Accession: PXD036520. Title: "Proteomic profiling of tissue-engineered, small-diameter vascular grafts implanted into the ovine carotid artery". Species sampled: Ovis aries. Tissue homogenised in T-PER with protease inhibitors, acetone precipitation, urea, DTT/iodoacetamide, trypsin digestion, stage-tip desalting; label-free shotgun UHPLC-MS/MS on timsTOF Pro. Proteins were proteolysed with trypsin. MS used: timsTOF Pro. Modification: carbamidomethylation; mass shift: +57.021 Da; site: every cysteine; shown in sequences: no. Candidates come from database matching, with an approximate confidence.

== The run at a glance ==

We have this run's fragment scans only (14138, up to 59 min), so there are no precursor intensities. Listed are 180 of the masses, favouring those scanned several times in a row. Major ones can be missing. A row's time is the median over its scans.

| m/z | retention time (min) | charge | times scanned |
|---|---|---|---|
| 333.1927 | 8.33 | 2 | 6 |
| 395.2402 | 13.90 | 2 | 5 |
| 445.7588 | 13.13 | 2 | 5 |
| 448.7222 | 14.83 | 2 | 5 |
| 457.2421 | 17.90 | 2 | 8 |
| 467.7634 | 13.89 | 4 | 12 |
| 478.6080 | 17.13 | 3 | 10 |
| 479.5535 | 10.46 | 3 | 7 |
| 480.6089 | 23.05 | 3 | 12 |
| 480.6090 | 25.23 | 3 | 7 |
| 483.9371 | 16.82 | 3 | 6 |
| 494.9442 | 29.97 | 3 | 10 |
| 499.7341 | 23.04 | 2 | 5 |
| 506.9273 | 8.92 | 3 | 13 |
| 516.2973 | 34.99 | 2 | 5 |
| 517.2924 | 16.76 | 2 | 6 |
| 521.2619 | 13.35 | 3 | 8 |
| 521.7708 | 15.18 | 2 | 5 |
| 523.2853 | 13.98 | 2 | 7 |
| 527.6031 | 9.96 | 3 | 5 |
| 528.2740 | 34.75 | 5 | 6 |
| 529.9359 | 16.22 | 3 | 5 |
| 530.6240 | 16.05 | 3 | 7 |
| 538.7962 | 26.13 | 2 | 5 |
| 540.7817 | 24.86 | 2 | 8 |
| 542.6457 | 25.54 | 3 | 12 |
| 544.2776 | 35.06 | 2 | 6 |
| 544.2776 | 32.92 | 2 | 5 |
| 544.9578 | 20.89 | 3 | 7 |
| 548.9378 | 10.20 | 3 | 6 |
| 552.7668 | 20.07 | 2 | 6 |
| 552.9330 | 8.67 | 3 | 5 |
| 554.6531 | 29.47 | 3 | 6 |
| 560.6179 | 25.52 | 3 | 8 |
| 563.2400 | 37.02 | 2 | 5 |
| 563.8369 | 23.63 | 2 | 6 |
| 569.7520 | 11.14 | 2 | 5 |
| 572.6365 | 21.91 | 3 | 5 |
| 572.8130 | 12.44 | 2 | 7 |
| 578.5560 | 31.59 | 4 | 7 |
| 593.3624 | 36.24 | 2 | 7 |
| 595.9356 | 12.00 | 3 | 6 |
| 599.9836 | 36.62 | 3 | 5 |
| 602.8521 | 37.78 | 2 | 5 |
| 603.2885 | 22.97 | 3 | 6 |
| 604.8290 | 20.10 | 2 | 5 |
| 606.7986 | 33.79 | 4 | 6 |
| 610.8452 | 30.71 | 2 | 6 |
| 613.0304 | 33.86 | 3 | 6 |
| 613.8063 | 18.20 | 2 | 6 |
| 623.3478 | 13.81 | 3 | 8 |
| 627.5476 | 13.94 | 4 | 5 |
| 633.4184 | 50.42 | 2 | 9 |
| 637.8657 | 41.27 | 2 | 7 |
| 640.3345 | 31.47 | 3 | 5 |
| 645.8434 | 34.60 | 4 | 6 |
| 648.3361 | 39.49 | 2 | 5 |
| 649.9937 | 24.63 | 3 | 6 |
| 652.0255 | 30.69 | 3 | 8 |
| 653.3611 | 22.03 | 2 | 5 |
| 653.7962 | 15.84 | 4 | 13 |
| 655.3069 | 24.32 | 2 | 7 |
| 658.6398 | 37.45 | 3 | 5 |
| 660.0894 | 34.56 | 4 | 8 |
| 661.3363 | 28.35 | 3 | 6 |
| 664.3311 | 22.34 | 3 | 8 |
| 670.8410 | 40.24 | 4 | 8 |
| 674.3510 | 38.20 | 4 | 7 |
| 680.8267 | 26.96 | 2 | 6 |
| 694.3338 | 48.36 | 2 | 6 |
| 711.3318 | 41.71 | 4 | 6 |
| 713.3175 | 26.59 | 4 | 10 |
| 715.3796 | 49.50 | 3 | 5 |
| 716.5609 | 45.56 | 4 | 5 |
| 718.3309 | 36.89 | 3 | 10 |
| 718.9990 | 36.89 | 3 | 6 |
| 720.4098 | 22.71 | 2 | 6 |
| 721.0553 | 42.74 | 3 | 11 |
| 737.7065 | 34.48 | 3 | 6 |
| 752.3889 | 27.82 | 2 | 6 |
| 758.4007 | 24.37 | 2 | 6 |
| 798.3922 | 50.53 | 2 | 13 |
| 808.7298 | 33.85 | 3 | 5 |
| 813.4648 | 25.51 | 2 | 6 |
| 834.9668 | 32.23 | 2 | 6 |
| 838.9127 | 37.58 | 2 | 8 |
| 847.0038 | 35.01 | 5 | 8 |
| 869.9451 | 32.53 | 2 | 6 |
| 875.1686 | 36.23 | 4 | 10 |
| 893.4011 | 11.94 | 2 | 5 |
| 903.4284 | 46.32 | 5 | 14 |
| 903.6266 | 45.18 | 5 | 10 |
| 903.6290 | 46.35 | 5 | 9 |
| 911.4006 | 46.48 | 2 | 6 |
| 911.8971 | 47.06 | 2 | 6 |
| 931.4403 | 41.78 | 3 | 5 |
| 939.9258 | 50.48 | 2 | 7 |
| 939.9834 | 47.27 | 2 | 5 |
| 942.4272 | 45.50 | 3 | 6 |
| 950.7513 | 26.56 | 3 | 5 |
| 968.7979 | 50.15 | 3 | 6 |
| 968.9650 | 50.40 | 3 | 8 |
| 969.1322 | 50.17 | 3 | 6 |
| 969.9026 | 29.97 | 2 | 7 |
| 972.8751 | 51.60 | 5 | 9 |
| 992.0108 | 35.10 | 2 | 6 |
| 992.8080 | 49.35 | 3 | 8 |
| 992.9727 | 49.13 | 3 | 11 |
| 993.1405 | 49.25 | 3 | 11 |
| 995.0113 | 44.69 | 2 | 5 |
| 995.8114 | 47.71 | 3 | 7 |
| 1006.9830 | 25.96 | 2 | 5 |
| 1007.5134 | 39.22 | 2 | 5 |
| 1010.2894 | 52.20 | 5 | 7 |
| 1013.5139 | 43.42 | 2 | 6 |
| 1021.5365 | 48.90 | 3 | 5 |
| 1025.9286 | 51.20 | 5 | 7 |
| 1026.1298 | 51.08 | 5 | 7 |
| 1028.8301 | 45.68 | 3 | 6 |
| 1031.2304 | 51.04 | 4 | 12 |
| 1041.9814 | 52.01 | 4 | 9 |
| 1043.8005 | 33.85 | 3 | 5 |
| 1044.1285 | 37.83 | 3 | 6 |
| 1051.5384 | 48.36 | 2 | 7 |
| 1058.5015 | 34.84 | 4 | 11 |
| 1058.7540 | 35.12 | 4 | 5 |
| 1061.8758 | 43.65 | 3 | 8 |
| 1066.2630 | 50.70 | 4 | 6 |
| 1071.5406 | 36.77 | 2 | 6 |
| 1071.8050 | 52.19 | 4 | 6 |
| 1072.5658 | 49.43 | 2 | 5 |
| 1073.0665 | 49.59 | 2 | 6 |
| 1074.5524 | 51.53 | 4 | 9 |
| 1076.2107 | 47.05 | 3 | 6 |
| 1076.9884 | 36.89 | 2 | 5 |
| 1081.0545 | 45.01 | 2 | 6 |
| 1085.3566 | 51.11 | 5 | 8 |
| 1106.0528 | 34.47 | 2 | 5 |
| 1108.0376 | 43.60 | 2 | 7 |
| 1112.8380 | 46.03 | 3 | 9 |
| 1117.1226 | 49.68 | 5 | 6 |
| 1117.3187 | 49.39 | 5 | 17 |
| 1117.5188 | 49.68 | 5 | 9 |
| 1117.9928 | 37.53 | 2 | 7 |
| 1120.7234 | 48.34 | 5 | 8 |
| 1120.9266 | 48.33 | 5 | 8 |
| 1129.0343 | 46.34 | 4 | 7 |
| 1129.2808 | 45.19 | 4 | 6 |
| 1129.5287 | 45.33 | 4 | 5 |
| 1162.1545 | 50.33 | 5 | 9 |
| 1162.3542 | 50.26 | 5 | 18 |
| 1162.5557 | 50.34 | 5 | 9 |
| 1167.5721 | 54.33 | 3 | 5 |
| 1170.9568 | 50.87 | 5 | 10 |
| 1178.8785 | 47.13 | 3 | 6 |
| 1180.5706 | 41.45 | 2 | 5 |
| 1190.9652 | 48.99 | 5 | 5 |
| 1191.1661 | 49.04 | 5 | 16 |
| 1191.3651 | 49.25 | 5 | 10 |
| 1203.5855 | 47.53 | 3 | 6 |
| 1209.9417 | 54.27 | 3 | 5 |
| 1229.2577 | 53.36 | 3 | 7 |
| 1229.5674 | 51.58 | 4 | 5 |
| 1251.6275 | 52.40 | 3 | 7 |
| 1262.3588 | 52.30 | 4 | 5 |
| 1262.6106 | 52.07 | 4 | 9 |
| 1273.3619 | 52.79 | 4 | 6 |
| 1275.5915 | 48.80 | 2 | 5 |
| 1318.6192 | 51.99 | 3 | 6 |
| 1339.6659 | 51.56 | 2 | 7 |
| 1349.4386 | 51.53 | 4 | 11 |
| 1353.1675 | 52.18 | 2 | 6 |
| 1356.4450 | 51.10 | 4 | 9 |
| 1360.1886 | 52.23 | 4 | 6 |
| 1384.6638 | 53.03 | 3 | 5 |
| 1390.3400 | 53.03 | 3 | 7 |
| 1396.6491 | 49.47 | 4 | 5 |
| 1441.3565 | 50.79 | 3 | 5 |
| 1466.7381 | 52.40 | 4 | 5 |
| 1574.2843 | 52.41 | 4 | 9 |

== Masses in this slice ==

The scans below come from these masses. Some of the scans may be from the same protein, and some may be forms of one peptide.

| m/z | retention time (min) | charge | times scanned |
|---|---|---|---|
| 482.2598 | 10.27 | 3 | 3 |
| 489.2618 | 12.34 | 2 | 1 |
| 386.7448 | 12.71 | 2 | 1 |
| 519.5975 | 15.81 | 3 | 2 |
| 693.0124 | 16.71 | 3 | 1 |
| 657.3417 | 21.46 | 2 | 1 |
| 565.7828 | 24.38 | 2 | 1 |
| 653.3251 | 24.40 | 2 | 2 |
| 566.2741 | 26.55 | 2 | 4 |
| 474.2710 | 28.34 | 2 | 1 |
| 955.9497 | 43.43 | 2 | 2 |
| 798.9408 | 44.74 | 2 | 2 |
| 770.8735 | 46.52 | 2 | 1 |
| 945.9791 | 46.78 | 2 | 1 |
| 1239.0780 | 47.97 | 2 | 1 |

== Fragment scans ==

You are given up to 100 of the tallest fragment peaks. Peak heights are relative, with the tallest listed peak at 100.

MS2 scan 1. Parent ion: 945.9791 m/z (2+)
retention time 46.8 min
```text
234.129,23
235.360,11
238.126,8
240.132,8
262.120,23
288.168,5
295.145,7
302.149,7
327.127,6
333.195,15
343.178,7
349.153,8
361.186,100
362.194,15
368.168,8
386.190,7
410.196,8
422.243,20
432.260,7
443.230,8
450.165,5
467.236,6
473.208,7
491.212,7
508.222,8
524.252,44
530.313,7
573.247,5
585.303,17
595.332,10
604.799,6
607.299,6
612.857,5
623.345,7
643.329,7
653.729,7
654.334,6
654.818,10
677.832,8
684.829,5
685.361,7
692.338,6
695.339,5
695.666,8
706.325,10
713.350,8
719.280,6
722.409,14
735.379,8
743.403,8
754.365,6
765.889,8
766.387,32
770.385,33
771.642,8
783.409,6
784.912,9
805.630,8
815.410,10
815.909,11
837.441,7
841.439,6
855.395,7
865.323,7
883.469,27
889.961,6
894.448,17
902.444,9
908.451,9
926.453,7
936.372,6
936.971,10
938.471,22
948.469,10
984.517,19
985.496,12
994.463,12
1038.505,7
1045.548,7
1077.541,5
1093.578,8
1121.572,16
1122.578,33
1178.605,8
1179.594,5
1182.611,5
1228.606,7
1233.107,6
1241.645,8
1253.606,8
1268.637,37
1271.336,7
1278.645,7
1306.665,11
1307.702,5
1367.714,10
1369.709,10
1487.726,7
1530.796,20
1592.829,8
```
Annotation: b_2 (262.120) | a_3 (333.195) | b_3-H2O (343.178) | int. GQY (349.153) | b_3 (361.186) | y_3 (422.243) | b_4 (524.252) | y_4 (585.303) | y_5 (713.350) | y_12(2+) (765.889) | b_6 (770.385) | y_13(2+) (815.410) | y_13(2+) 13C (815.909) | y_7 (883.469) | parent-H2O(2+) (936.971) | y_8 (984.517) | a_9 (1093.578) | b_9 (1121.572) | b_10 (1178.605) | y_10 (1268.637) | b_11 (1306.665) | y_11 (1367.714) | y_12 (1530.796)
Candidate: NFVYVFHTLGQYFQK
P(correct): 99%
Alternatives: none

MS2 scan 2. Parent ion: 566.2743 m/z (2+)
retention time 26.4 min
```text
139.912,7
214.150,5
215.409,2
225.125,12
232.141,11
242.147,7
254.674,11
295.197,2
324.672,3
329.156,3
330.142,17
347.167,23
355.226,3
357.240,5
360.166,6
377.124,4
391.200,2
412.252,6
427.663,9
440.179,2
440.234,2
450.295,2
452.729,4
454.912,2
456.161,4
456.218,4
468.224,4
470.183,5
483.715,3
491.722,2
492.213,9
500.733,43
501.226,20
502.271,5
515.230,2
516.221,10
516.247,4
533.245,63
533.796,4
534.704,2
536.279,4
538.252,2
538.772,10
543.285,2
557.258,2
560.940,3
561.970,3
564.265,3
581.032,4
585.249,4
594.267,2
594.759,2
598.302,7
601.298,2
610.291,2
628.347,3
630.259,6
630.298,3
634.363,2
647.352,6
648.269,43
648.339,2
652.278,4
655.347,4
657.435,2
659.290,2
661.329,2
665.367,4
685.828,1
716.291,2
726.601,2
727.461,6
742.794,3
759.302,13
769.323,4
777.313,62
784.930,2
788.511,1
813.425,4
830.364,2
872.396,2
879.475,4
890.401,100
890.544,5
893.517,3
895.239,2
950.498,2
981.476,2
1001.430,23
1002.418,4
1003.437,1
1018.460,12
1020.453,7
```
Annotation: b_2-NH3 (225.125) | y_2 (232.141) | b_2 (242.147) | y_3-H2O (329.156) | y_3-NH3 (330.142) | y_3 (347.167) | y_8-H2O(2+) (500.733) | y_8-NH3(2+) (501.226) | y_4-NH3 (516.221) | y_4 (533.245) | y_5-H2O (630.259) | y_5 (648.269) | y_6-H2O (759.302) | y_6 (777.313) | y_7-H2O (872.396) | y_7 (890.401) | y_8-NH3 (1001.430) | y_8 (1018.460)
Candidate: IQLEDWN[+0.9840]GR
P(correct): 98%
Alternatives: none

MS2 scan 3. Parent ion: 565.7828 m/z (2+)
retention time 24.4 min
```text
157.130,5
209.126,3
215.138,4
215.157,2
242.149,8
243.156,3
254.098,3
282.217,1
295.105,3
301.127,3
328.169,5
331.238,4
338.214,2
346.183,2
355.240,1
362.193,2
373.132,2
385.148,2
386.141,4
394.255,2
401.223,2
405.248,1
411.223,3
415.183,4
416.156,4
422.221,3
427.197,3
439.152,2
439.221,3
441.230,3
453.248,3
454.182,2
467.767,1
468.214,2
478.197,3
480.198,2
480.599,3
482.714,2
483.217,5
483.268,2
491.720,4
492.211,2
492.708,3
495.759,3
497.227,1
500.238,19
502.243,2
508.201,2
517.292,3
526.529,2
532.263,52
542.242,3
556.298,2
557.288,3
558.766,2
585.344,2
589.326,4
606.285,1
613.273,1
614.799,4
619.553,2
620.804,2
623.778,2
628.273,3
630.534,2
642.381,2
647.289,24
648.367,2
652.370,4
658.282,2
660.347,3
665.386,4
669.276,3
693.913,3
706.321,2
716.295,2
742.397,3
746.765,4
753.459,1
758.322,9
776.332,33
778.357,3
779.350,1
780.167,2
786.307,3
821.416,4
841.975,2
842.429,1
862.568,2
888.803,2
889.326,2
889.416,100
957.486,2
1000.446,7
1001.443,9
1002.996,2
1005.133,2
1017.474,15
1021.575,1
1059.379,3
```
Compared with scan 2, this peptide measures about 0.98 Da lighter. Shared peaks include that scan's b_2. Shifted by that mass: that scan's y_3 to 346.183, y_4 to 532.263, y_5 to 647.289, y_6 to 776.332, y_7 to 889.416.
Annotation: b_2 (242.149) | int. WN (301.127) | y_3 (346.183) | int. DWN (416.156) | y_8-H2O(2+) (500.238) | y_4 (532.263) | y_5 (647.289) | y_6-H2O (758.322) | y_6 (776.332) | y_7 (889.416) | y_8-NH3 (1000.446) | y_8-NH3 13C (1001.443) | y_8 (1017.474)
Candidate: IQLEDWNGR
P(correct): 99%
Alternatives: none

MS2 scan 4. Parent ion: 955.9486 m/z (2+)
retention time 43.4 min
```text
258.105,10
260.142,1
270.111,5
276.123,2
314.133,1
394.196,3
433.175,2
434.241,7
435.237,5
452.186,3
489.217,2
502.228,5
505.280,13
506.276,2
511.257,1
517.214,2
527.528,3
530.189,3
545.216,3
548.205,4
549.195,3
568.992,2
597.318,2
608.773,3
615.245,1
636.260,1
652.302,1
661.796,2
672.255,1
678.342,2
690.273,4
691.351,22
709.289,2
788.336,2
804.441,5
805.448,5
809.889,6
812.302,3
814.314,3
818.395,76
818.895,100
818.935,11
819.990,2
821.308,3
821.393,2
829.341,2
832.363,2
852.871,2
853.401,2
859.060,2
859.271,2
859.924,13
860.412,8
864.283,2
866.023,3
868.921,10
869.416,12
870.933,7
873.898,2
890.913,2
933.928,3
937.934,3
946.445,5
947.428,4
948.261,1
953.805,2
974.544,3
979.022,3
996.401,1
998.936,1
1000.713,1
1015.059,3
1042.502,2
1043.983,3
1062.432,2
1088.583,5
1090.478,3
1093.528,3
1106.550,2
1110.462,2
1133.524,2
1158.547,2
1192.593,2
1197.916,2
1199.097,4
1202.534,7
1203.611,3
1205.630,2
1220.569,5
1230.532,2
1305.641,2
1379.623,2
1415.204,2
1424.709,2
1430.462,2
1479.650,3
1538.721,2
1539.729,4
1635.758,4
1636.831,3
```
Annotation: b_3-H2O (258.105) | b_3 (276.123) | int. TPN[+0.9840] (314.133) | y_3 (434.241) | y_4 (505.280) | b_6 (545.216) | b_7-H2O (690.273) | y_5 (691.351) | y_6 (804.441) | y_6 13C (805.448) | y_14-NH3(2+) (809.889) | y_14(2+) (818.395) | y_14(2+) 13C (818.895) | y_15-H2O(2+) (859.924) | y_15-NH3(2+) (860.412) | y_15(2+) (868.921) | y_15(2+) 13C (869.416) | parent-NH3(2+) (947.428) | y_8 (974.544) | y_9 (1088.583) | b_12-H2O (1202.534) | y_10 (1203.611) | y_13 (1538.721) | y_14 (1635.758)
Candidate: SSTPN[+0.9840]GYDNGIIWATWK
P(correct): 95%
Alternatives: none

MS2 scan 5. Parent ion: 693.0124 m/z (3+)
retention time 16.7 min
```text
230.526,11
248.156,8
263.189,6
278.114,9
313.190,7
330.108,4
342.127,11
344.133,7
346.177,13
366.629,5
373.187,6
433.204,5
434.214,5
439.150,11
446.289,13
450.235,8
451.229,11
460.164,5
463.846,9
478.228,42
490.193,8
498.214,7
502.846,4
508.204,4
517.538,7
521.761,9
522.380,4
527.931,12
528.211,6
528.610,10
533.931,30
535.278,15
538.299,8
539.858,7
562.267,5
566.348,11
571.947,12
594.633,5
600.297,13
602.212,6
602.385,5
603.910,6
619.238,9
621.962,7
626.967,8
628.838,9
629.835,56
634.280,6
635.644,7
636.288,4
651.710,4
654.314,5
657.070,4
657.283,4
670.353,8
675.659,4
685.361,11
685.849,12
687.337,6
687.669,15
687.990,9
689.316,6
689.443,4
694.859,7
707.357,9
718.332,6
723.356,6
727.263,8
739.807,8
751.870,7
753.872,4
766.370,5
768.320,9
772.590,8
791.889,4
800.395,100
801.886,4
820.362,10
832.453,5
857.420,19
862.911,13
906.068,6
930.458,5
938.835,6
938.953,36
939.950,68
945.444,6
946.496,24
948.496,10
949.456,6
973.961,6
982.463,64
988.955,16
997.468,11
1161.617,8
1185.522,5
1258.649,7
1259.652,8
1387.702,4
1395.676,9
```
Annotation: y_2 (248.156) | int. PDE (342.127) | b_3-H2O (346.177) | y_7-NH3(2+) (373.187) | a_4 (450.235) | b_4 (478.228) | int. YNPD (490.193) | y_5 (535.278) | y_16(3+) (571.947) | y_12(2+) (629.835) | int. PDEPSK (654.314) | y_13-H2O(2+) (685.361) | y_13-NH3(2+) (685.849) | parent-NH3(3+) (687.337) | y_14(2+) (751.870) | y_15-NH3(2+) (791.889) | y_15(2+) (800.395) | y_16(2+) (857.420) | y_17(2+) (938.953) | y_9 (946.496) | y_18-NH3(2+) (973.961) | y_18(2+) (982.463) | y_11 (1161.617) | y_12 (1258.649) | y_12 13C (1259.652) | y_13 (1387.702)
Candidate: ISYNPDEPSKPSNIESATK
P(correct): 90%
Alternatives: none

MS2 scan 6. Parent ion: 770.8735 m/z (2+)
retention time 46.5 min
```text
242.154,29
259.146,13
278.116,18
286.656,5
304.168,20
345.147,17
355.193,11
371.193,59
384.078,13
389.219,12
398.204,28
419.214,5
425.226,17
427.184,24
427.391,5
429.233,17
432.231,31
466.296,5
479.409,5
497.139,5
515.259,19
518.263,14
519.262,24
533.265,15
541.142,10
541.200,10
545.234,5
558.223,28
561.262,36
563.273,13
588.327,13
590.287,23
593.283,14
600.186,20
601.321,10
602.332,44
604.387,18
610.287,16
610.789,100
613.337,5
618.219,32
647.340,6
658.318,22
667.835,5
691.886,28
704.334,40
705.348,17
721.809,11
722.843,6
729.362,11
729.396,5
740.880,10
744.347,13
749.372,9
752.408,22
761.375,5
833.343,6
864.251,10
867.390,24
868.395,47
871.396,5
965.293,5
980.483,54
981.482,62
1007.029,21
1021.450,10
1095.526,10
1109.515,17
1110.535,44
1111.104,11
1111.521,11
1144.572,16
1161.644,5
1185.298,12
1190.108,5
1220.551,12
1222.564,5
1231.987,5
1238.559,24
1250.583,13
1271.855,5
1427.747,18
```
Annotation: b_2 (304.168) | int. LQE (371.193) | y_3 (389.219) | b_3 (432.231) | b_4 (561.262) | y_5 (590.287) | y_10-H2O(2+) (610.287) | y_10-NH3(2+) (610.789) | y_6 (704.334) | y_7 (867.390) | y_8 (980.483) | y_8 13C (981.482) | b_8-NH3 (1021.450) | y_9 (1109.515) | y_10-NH3 (1220.551)
Candidate: [+43.0058]-FLQEIYNSNNQK
P(correct): 90%
Alternatives: none

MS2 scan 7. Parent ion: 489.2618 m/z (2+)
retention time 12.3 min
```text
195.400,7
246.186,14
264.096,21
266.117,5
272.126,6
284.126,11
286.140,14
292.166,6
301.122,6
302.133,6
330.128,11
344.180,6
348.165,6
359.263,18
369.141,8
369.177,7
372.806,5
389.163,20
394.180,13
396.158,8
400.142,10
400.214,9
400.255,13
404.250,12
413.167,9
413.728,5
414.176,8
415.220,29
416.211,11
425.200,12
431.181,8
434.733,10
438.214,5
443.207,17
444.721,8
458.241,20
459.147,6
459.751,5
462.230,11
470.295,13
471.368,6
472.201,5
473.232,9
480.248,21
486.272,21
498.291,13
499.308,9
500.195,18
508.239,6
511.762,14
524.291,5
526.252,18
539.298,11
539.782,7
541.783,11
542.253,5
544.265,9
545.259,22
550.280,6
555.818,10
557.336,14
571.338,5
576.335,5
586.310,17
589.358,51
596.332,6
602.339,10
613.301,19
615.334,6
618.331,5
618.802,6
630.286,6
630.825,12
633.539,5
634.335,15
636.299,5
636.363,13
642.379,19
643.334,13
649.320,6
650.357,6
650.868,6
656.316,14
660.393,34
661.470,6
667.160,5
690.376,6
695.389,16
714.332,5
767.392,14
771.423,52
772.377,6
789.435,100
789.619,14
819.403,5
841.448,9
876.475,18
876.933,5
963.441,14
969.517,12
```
Annotation: y_2 (246.186) | int. EAT-H2O (284.126) | int. EAT (302.133) | int. TEL (344.180) | y_3 (359.263) | b_4 (389.163) | int. ATEL (415.220) | int. EATE (431.181) | y_4-H2O (470.295) | b_5-H2O (472.201) | parent-H2O(2+) (480.248) | y_5-H2O (571.338) | y_5 (589.358) | y_6-H2O (642.379) | y_6 (660.393) | b_7-H2O (714.332) | y_7-H2O (771.423) | y_7 (789.435) | y_8 (876.475)
Candidate: TSEATELVK
P(correct): 99%
Alternatives: none

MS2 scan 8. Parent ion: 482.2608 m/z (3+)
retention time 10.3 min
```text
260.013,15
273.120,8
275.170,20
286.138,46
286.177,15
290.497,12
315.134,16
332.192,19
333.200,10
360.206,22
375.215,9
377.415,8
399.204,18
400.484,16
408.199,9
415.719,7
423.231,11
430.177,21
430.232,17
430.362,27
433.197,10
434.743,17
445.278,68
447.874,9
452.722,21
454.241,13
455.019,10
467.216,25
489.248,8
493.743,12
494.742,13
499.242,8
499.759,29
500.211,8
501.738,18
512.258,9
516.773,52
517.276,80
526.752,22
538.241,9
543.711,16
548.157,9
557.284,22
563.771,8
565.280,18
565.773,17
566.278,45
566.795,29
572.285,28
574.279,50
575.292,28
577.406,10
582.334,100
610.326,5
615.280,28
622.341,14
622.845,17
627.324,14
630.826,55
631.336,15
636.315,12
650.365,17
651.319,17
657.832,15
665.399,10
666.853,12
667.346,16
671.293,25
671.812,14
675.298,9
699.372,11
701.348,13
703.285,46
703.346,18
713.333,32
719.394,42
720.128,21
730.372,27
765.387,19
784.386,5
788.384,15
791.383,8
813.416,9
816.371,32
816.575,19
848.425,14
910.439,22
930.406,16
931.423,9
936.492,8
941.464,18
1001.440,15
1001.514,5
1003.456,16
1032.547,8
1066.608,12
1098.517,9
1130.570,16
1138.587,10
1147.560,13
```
Annotation: y_3 (275.170) | int. IDG (286.138) | y_4 (332.192) | y_7(2+) (360.206) | y_8-NH3(2+) (415.719) | y_5 (445.278) | y_10(2+) (516.773) | b_10(2+) (557.284) | y_11-H2O(2+) (565.280) | y_11-NH3(2+) (565.773) | y_11(2+) (574.279) | y_6 (582.334) | y_12(2+) (630.826) | y_13-NH3(2+) (657.832) | y_7 (719.394) | y_10 (1032.547) | y_11 (1147.560)
Candidate: LAIDGQQHHLGGAK
P(correct): 99%
Alternatives: none

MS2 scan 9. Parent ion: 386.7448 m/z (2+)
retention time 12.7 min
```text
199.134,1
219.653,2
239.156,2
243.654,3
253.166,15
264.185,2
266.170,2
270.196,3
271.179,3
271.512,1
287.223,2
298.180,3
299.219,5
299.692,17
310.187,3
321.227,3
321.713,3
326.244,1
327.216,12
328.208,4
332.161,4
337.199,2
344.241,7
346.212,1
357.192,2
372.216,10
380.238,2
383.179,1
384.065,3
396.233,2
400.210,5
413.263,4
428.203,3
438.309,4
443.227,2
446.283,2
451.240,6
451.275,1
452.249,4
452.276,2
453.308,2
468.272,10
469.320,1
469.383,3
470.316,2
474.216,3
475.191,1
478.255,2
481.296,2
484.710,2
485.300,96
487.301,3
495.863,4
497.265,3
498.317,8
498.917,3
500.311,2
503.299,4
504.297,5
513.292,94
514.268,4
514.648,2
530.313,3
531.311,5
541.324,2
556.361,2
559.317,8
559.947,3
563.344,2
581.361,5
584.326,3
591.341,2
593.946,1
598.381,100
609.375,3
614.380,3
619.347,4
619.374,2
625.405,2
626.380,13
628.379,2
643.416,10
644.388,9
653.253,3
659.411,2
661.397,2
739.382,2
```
Annotation: nothing assigned
Candidate: no reliable match

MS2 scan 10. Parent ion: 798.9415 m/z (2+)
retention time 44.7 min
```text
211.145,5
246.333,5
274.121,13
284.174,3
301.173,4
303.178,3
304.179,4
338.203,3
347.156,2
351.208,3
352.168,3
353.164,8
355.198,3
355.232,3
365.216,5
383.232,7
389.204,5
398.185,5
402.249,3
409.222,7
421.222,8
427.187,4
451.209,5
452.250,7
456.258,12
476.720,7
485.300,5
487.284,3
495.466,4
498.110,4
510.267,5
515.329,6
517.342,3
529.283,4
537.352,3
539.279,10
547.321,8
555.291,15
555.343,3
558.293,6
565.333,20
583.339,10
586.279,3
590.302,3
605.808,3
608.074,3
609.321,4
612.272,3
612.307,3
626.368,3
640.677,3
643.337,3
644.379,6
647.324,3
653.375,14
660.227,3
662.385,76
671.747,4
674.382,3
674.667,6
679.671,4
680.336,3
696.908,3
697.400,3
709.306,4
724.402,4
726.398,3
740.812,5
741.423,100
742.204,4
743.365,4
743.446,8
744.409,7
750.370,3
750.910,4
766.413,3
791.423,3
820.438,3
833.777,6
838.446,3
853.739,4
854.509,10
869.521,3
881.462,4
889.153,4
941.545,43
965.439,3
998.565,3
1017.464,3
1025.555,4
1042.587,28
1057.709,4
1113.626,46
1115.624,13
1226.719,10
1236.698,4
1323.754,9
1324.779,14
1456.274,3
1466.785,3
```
Annotation: int. PI (211.145) | b_2 (274.121) | y_2 (303.178) | b_3-H2O (353.164) | int. PIAT (383.232) | y_3 (402.249) | y_4 (515.329) | b_5 (555.291) | y_5-H2O (626.368) | y_5 (644.379) | y_12-H2O(2+) (653.375) | y_12(2+) (662.385) | y_13-H2O(2+) (696.908) | y_13-NH3(2+) (697.400) | y_6-NH3 (724.402) | y_6 (741.423) | b_7 (743.365) | b_8-H2O (838.446) | y_7 (854.509) | y_8 (941.545) | y_9-NH3 (1025.555) | y_9 (1042.587) | y_10 (1113.626) | y_11 (1226.719) | y_12 (1323.754)
Candidate: WSPIATSLPELVQR
P(correct): 99%
Alternatives: none

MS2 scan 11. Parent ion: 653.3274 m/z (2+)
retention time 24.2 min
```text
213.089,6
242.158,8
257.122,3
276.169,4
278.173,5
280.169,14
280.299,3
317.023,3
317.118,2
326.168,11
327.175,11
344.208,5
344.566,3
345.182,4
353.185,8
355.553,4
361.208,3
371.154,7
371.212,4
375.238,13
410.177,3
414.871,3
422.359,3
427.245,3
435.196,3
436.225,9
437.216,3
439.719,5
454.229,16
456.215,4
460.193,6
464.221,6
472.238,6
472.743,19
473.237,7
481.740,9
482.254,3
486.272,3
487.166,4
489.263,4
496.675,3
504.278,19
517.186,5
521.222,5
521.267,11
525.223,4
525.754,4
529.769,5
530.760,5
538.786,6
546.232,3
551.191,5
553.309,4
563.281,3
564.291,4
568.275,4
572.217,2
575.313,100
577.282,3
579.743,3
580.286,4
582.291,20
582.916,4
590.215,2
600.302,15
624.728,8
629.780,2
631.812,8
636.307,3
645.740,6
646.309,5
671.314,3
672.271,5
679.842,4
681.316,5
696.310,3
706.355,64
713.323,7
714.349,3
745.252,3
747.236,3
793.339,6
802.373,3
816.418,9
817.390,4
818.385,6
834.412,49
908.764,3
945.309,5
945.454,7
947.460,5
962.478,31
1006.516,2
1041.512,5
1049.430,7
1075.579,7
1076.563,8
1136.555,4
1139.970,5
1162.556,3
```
Annotation: b_2-H2O (213.089) | int. QQ (257.122) | y_2 (276.169) | b_3-H2O (326.168) | y_3 (375.238) | b_4-H2O (454.229) | b_4 (472.238) | y_8-H2O(2+) (472.743) | y_8(2+) (481.740) | y_4-H2O (486.272) | y_4 (504.278) | y_9-NH3(2+) (529.769) | y_5 (575.313) | y_10-NH3(2+) (580.286) | b_5-H2O (582.291) | b_5 (600.302) | y_6 (706.355) | b_6-H2O (713.323) | b_7 (802.373) | y_7-H2O (816.418) | y_7-NH3 (817.390) | y_7 (834.412) | y_8-NH3 (945.454) | y_8 (962.478)
Candidate: ETLQQMAEVTR
P(correct): 99%
Alternatives: none

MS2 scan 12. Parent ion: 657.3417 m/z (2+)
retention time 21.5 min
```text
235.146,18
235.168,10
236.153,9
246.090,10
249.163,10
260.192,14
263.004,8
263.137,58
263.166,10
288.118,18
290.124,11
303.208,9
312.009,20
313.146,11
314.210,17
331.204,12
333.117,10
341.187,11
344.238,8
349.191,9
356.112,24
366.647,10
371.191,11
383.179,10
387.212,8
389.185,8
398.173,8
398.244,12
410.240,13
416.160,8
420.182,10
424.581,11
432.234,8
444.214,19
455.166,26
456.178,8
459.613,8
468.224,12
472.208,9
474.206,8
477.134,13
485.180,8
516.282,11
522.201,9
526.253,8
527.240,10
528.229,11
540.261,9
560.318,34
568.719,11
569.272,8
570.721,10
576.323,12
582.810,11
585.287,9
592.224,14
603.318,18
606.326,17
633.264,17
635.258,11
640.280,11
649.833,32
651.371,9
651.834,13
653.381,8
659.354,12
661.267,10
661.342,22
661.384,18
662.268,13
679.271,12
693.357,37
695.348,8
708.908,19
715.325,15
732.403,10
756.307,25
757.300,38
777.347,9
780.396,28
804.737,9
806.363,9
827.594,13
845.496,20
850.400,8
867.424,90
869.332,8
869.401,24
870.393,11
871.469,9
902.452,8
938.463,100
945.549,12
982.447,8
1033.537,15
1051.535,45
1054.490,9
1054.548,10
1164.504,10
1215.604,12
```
Annotation: a_2 (235.146) | y_2 (260.192) | b_2 (263.137) | y_3-NH3 (314.210) | b_5-H2O (516.282) | b_6-H2O (603.318) | y_6 (606.326) | y_7 (693.357) | y_8 (780.396) | y_9-NH3 (850.400) | y_9 (867.424) | y_10 (938.463) | y_11-H2O (1033.537) | y_11 (1051.535) | b_11 (1054.490)
Candidate: VYIASSSGSMAIK
P(correct): 99%
Alternatives: none

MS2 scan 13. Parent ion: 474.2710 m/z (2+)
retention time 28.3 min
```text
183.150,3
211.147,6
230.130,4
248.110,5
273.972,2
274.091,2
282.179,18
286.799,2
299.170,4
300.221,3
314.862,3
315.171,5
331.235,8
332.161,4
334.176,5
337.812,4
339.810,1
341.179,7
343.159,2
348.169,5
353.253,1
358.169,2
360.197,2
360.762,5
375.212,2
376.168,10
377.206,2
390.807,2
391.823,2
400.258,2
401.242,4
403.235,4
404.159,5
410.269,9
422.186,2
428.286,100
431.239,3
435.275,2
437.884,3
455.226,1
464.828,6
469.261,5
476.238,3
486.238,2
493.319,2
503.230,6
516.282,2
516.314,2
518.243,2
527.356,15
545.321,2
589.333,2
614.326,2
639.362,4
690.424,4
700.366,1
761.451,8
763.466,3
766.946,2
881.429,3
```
Annotation: a_2 (230.130) | y_3 (331.235) | int. AYV (334.176) | y_4 (428.286) | y_5 (527.356) | y_6 (690.424) | y_7 (761.451)
Candidate: WAYVPIAK
P(correct): 99%
Alternatives: none

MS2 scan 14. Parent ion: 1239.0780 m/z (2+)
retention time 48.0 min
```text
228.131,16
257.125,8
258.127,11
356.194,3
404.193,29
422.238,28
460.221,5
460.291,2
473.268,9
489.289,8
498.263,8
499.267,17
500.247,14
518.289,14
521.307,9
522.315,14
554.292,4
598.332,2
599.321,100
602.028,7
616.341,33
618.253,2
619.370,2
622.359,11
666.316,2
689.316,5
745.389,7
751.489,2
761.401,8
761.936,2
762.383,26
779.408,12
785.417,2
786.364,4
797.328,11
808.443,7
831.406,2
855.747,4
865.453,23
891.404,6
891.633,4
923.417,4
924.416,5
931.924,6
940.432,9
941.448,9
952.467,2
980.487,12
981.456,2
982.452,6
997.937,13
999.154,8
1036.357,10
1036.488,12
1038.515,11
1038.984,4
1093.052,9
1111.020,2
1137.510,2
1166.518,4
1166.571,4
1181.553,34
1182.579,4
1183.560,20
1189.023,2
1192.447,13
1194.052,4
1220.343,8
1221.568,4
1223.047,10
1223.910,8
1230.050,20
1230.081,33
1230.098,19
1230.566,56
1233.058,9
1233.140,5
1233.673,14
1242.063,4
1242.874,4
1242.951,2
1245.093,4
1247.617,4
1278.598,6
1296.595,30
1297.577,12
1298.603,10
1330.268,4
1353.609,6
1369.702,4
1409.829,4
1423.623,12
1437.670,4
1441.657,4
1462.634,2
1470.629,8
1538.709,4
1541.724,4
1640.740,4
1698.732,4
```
Annotation: b_2 (257.125) | b_3 (404.193) | y_3 (422.238) | b_4-H2O (499.267) | b_4-NH3 (500.247) | y_4 (521.307) | b_5-H2O (598.332) | b_5-NH3 (599.321) | b_5 (616.341) | y_5 (622.359) | b_6-H2O (761.401) | b_6-NH3 (762.383) | b_6 (779.408) | y_6 (808.443) | y_7 (865.453) | y_8 (980.487) | y_19(2+) (1111.020) | y_20-NH3(2+) (1166.518) | b_9 (1181.553) | parent-H2O(2+) (1230.081) | parent-NH3(2+) (1230.566) | b_10-H2O (1278.598) | b_10 (1296.595) | b_11 (1353.609) | b_12-NH3 (1423.623) | y_14 (1538.709) | y_15 (1698.732)
Candidate: QQFLVYCEIDGSGN[+0.9840]GWTVFQK
P(correct): 98%
Alternatives: none

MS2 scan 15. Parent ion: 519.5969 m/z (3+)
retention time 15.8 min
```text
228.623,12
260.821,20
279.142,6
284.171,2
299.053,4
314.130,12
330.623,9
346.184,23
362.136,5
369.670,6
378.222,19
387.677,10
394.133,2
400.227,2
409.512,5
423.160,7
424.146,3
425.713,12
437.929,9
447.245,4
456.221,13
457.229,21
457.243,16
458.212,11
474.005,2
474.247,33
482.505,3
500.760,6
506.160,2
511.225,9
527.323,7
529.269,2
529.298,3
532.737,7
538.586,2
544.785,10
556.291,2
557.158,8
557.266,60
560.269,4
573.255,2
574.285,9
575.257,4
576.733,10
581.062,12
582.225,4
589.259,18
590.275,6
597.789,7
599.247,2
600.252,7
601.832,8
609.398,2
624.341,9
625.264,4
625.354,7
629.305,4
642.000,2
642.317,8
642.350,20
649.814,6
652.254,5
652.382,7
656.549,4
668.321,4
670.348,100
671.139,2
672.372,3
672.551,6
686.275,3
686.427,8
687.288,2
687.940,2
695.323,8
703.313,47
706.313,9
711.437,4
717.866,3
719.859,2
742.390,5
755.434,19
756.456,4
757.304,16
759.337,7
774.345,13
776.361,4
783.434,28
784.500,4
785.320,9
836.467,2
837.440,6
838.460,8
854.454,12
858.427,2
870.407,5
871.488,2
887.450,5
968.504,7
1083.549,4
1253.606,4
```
Annotation: b_5(2+) (279.142) | y_3 (346.184) | y_7(2+) (387.677) | y_4 (474.247) | y_9(2+) (500.760) | a_5 (529.269) | b_5 (557.266) | y_5 (589.259) | b_11-NH3(2+) (597.789) | b_6 (670.348) | y_6-NH3 (686.275) | y_6 (703.313) | a_7 (755.434) | y_7 (774.345) | b_7 (783.434) | b_8-H2O (836.467) | b_8-NH3 (837.440) | y_8-NH3 (870.407) | y_8 (887.450) | b_9 (968.504) | b_10 (1083.549)
Candidate: N[+0.9840]GRVEIIANDQGNR
P(correct): 95%
Alternatives: none

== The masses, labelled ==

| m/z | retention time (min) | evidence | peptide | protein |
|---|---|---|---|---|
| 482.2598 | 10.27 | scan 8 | LAIDGQQHHLGGAK | FGG |
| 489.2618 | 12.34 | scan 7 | TSEATELVK | FGG |
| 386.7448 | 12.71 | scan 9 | unknown | - |
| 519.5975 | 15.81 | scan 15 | N[+0.9840]GRVEIIANDQGNR | Endoplasmic reticulum chaperone BIP (A0A6P3EAN0) |
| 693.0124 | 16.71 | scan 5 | ISYNPDEPSKPSNIESATK | FGG |
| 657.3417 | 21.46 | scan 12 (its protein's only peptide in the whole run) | VYIASSSGSMAIK | SH3 domain-binding glutamic acid-rich-like protein (A0A6P3EN38) (rests on one peptide) |
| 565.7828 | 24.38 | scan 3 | IQLEDWNGR | FGG |
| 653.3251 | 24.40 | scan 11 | ETLQQMAEVTR | PRKCSH |
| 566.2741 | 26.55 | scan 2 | IQLEDWN[+0.9840]GR | FGG |
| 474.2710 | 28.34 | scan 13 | WAYVPIAK | Mitochondrial assembly of ribosomal large subunit protein 1 (A0A836D3J3) |
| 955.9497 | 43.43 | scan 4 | SSTPN[+0.9840]GYDNGIIWATWK | FGG |
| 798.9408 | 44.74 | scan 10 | WSPIATSLPELVQR | DCTN2 |
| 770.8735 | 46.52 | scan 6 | [+43.0058]-FLQEIYNSNNQK | FGG |
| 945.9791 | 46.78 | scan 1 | NFVYVFHTLGQYFQK | Mitochondrial assembly of ribosomal large subunit protein 1 (A0A836D3J3) |
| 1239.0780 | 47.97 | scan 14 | QQFLVYCEIDGSGN[+0.9840]GWTVFQK | FGG |

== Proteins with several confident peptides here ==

- Scans 1 and 13: 2 peptides of Mitochondrial assembly of ribosomal large subunit protein 1 (JEQ12_015409, A0A836D3J3). These scans cover residues 169-183 and 215-222 of its 767 residues.
- Scans 2, 3, 4, 5, 6, 7, 8 and 14: 7 peptides of Fibrinogen gamma chain (FGG, A0AC11BYL8). These scans cover residues 78-86, 90-108, 133-144, 200-220, 272-280, 381-397 and 416-429 of its 434 residues.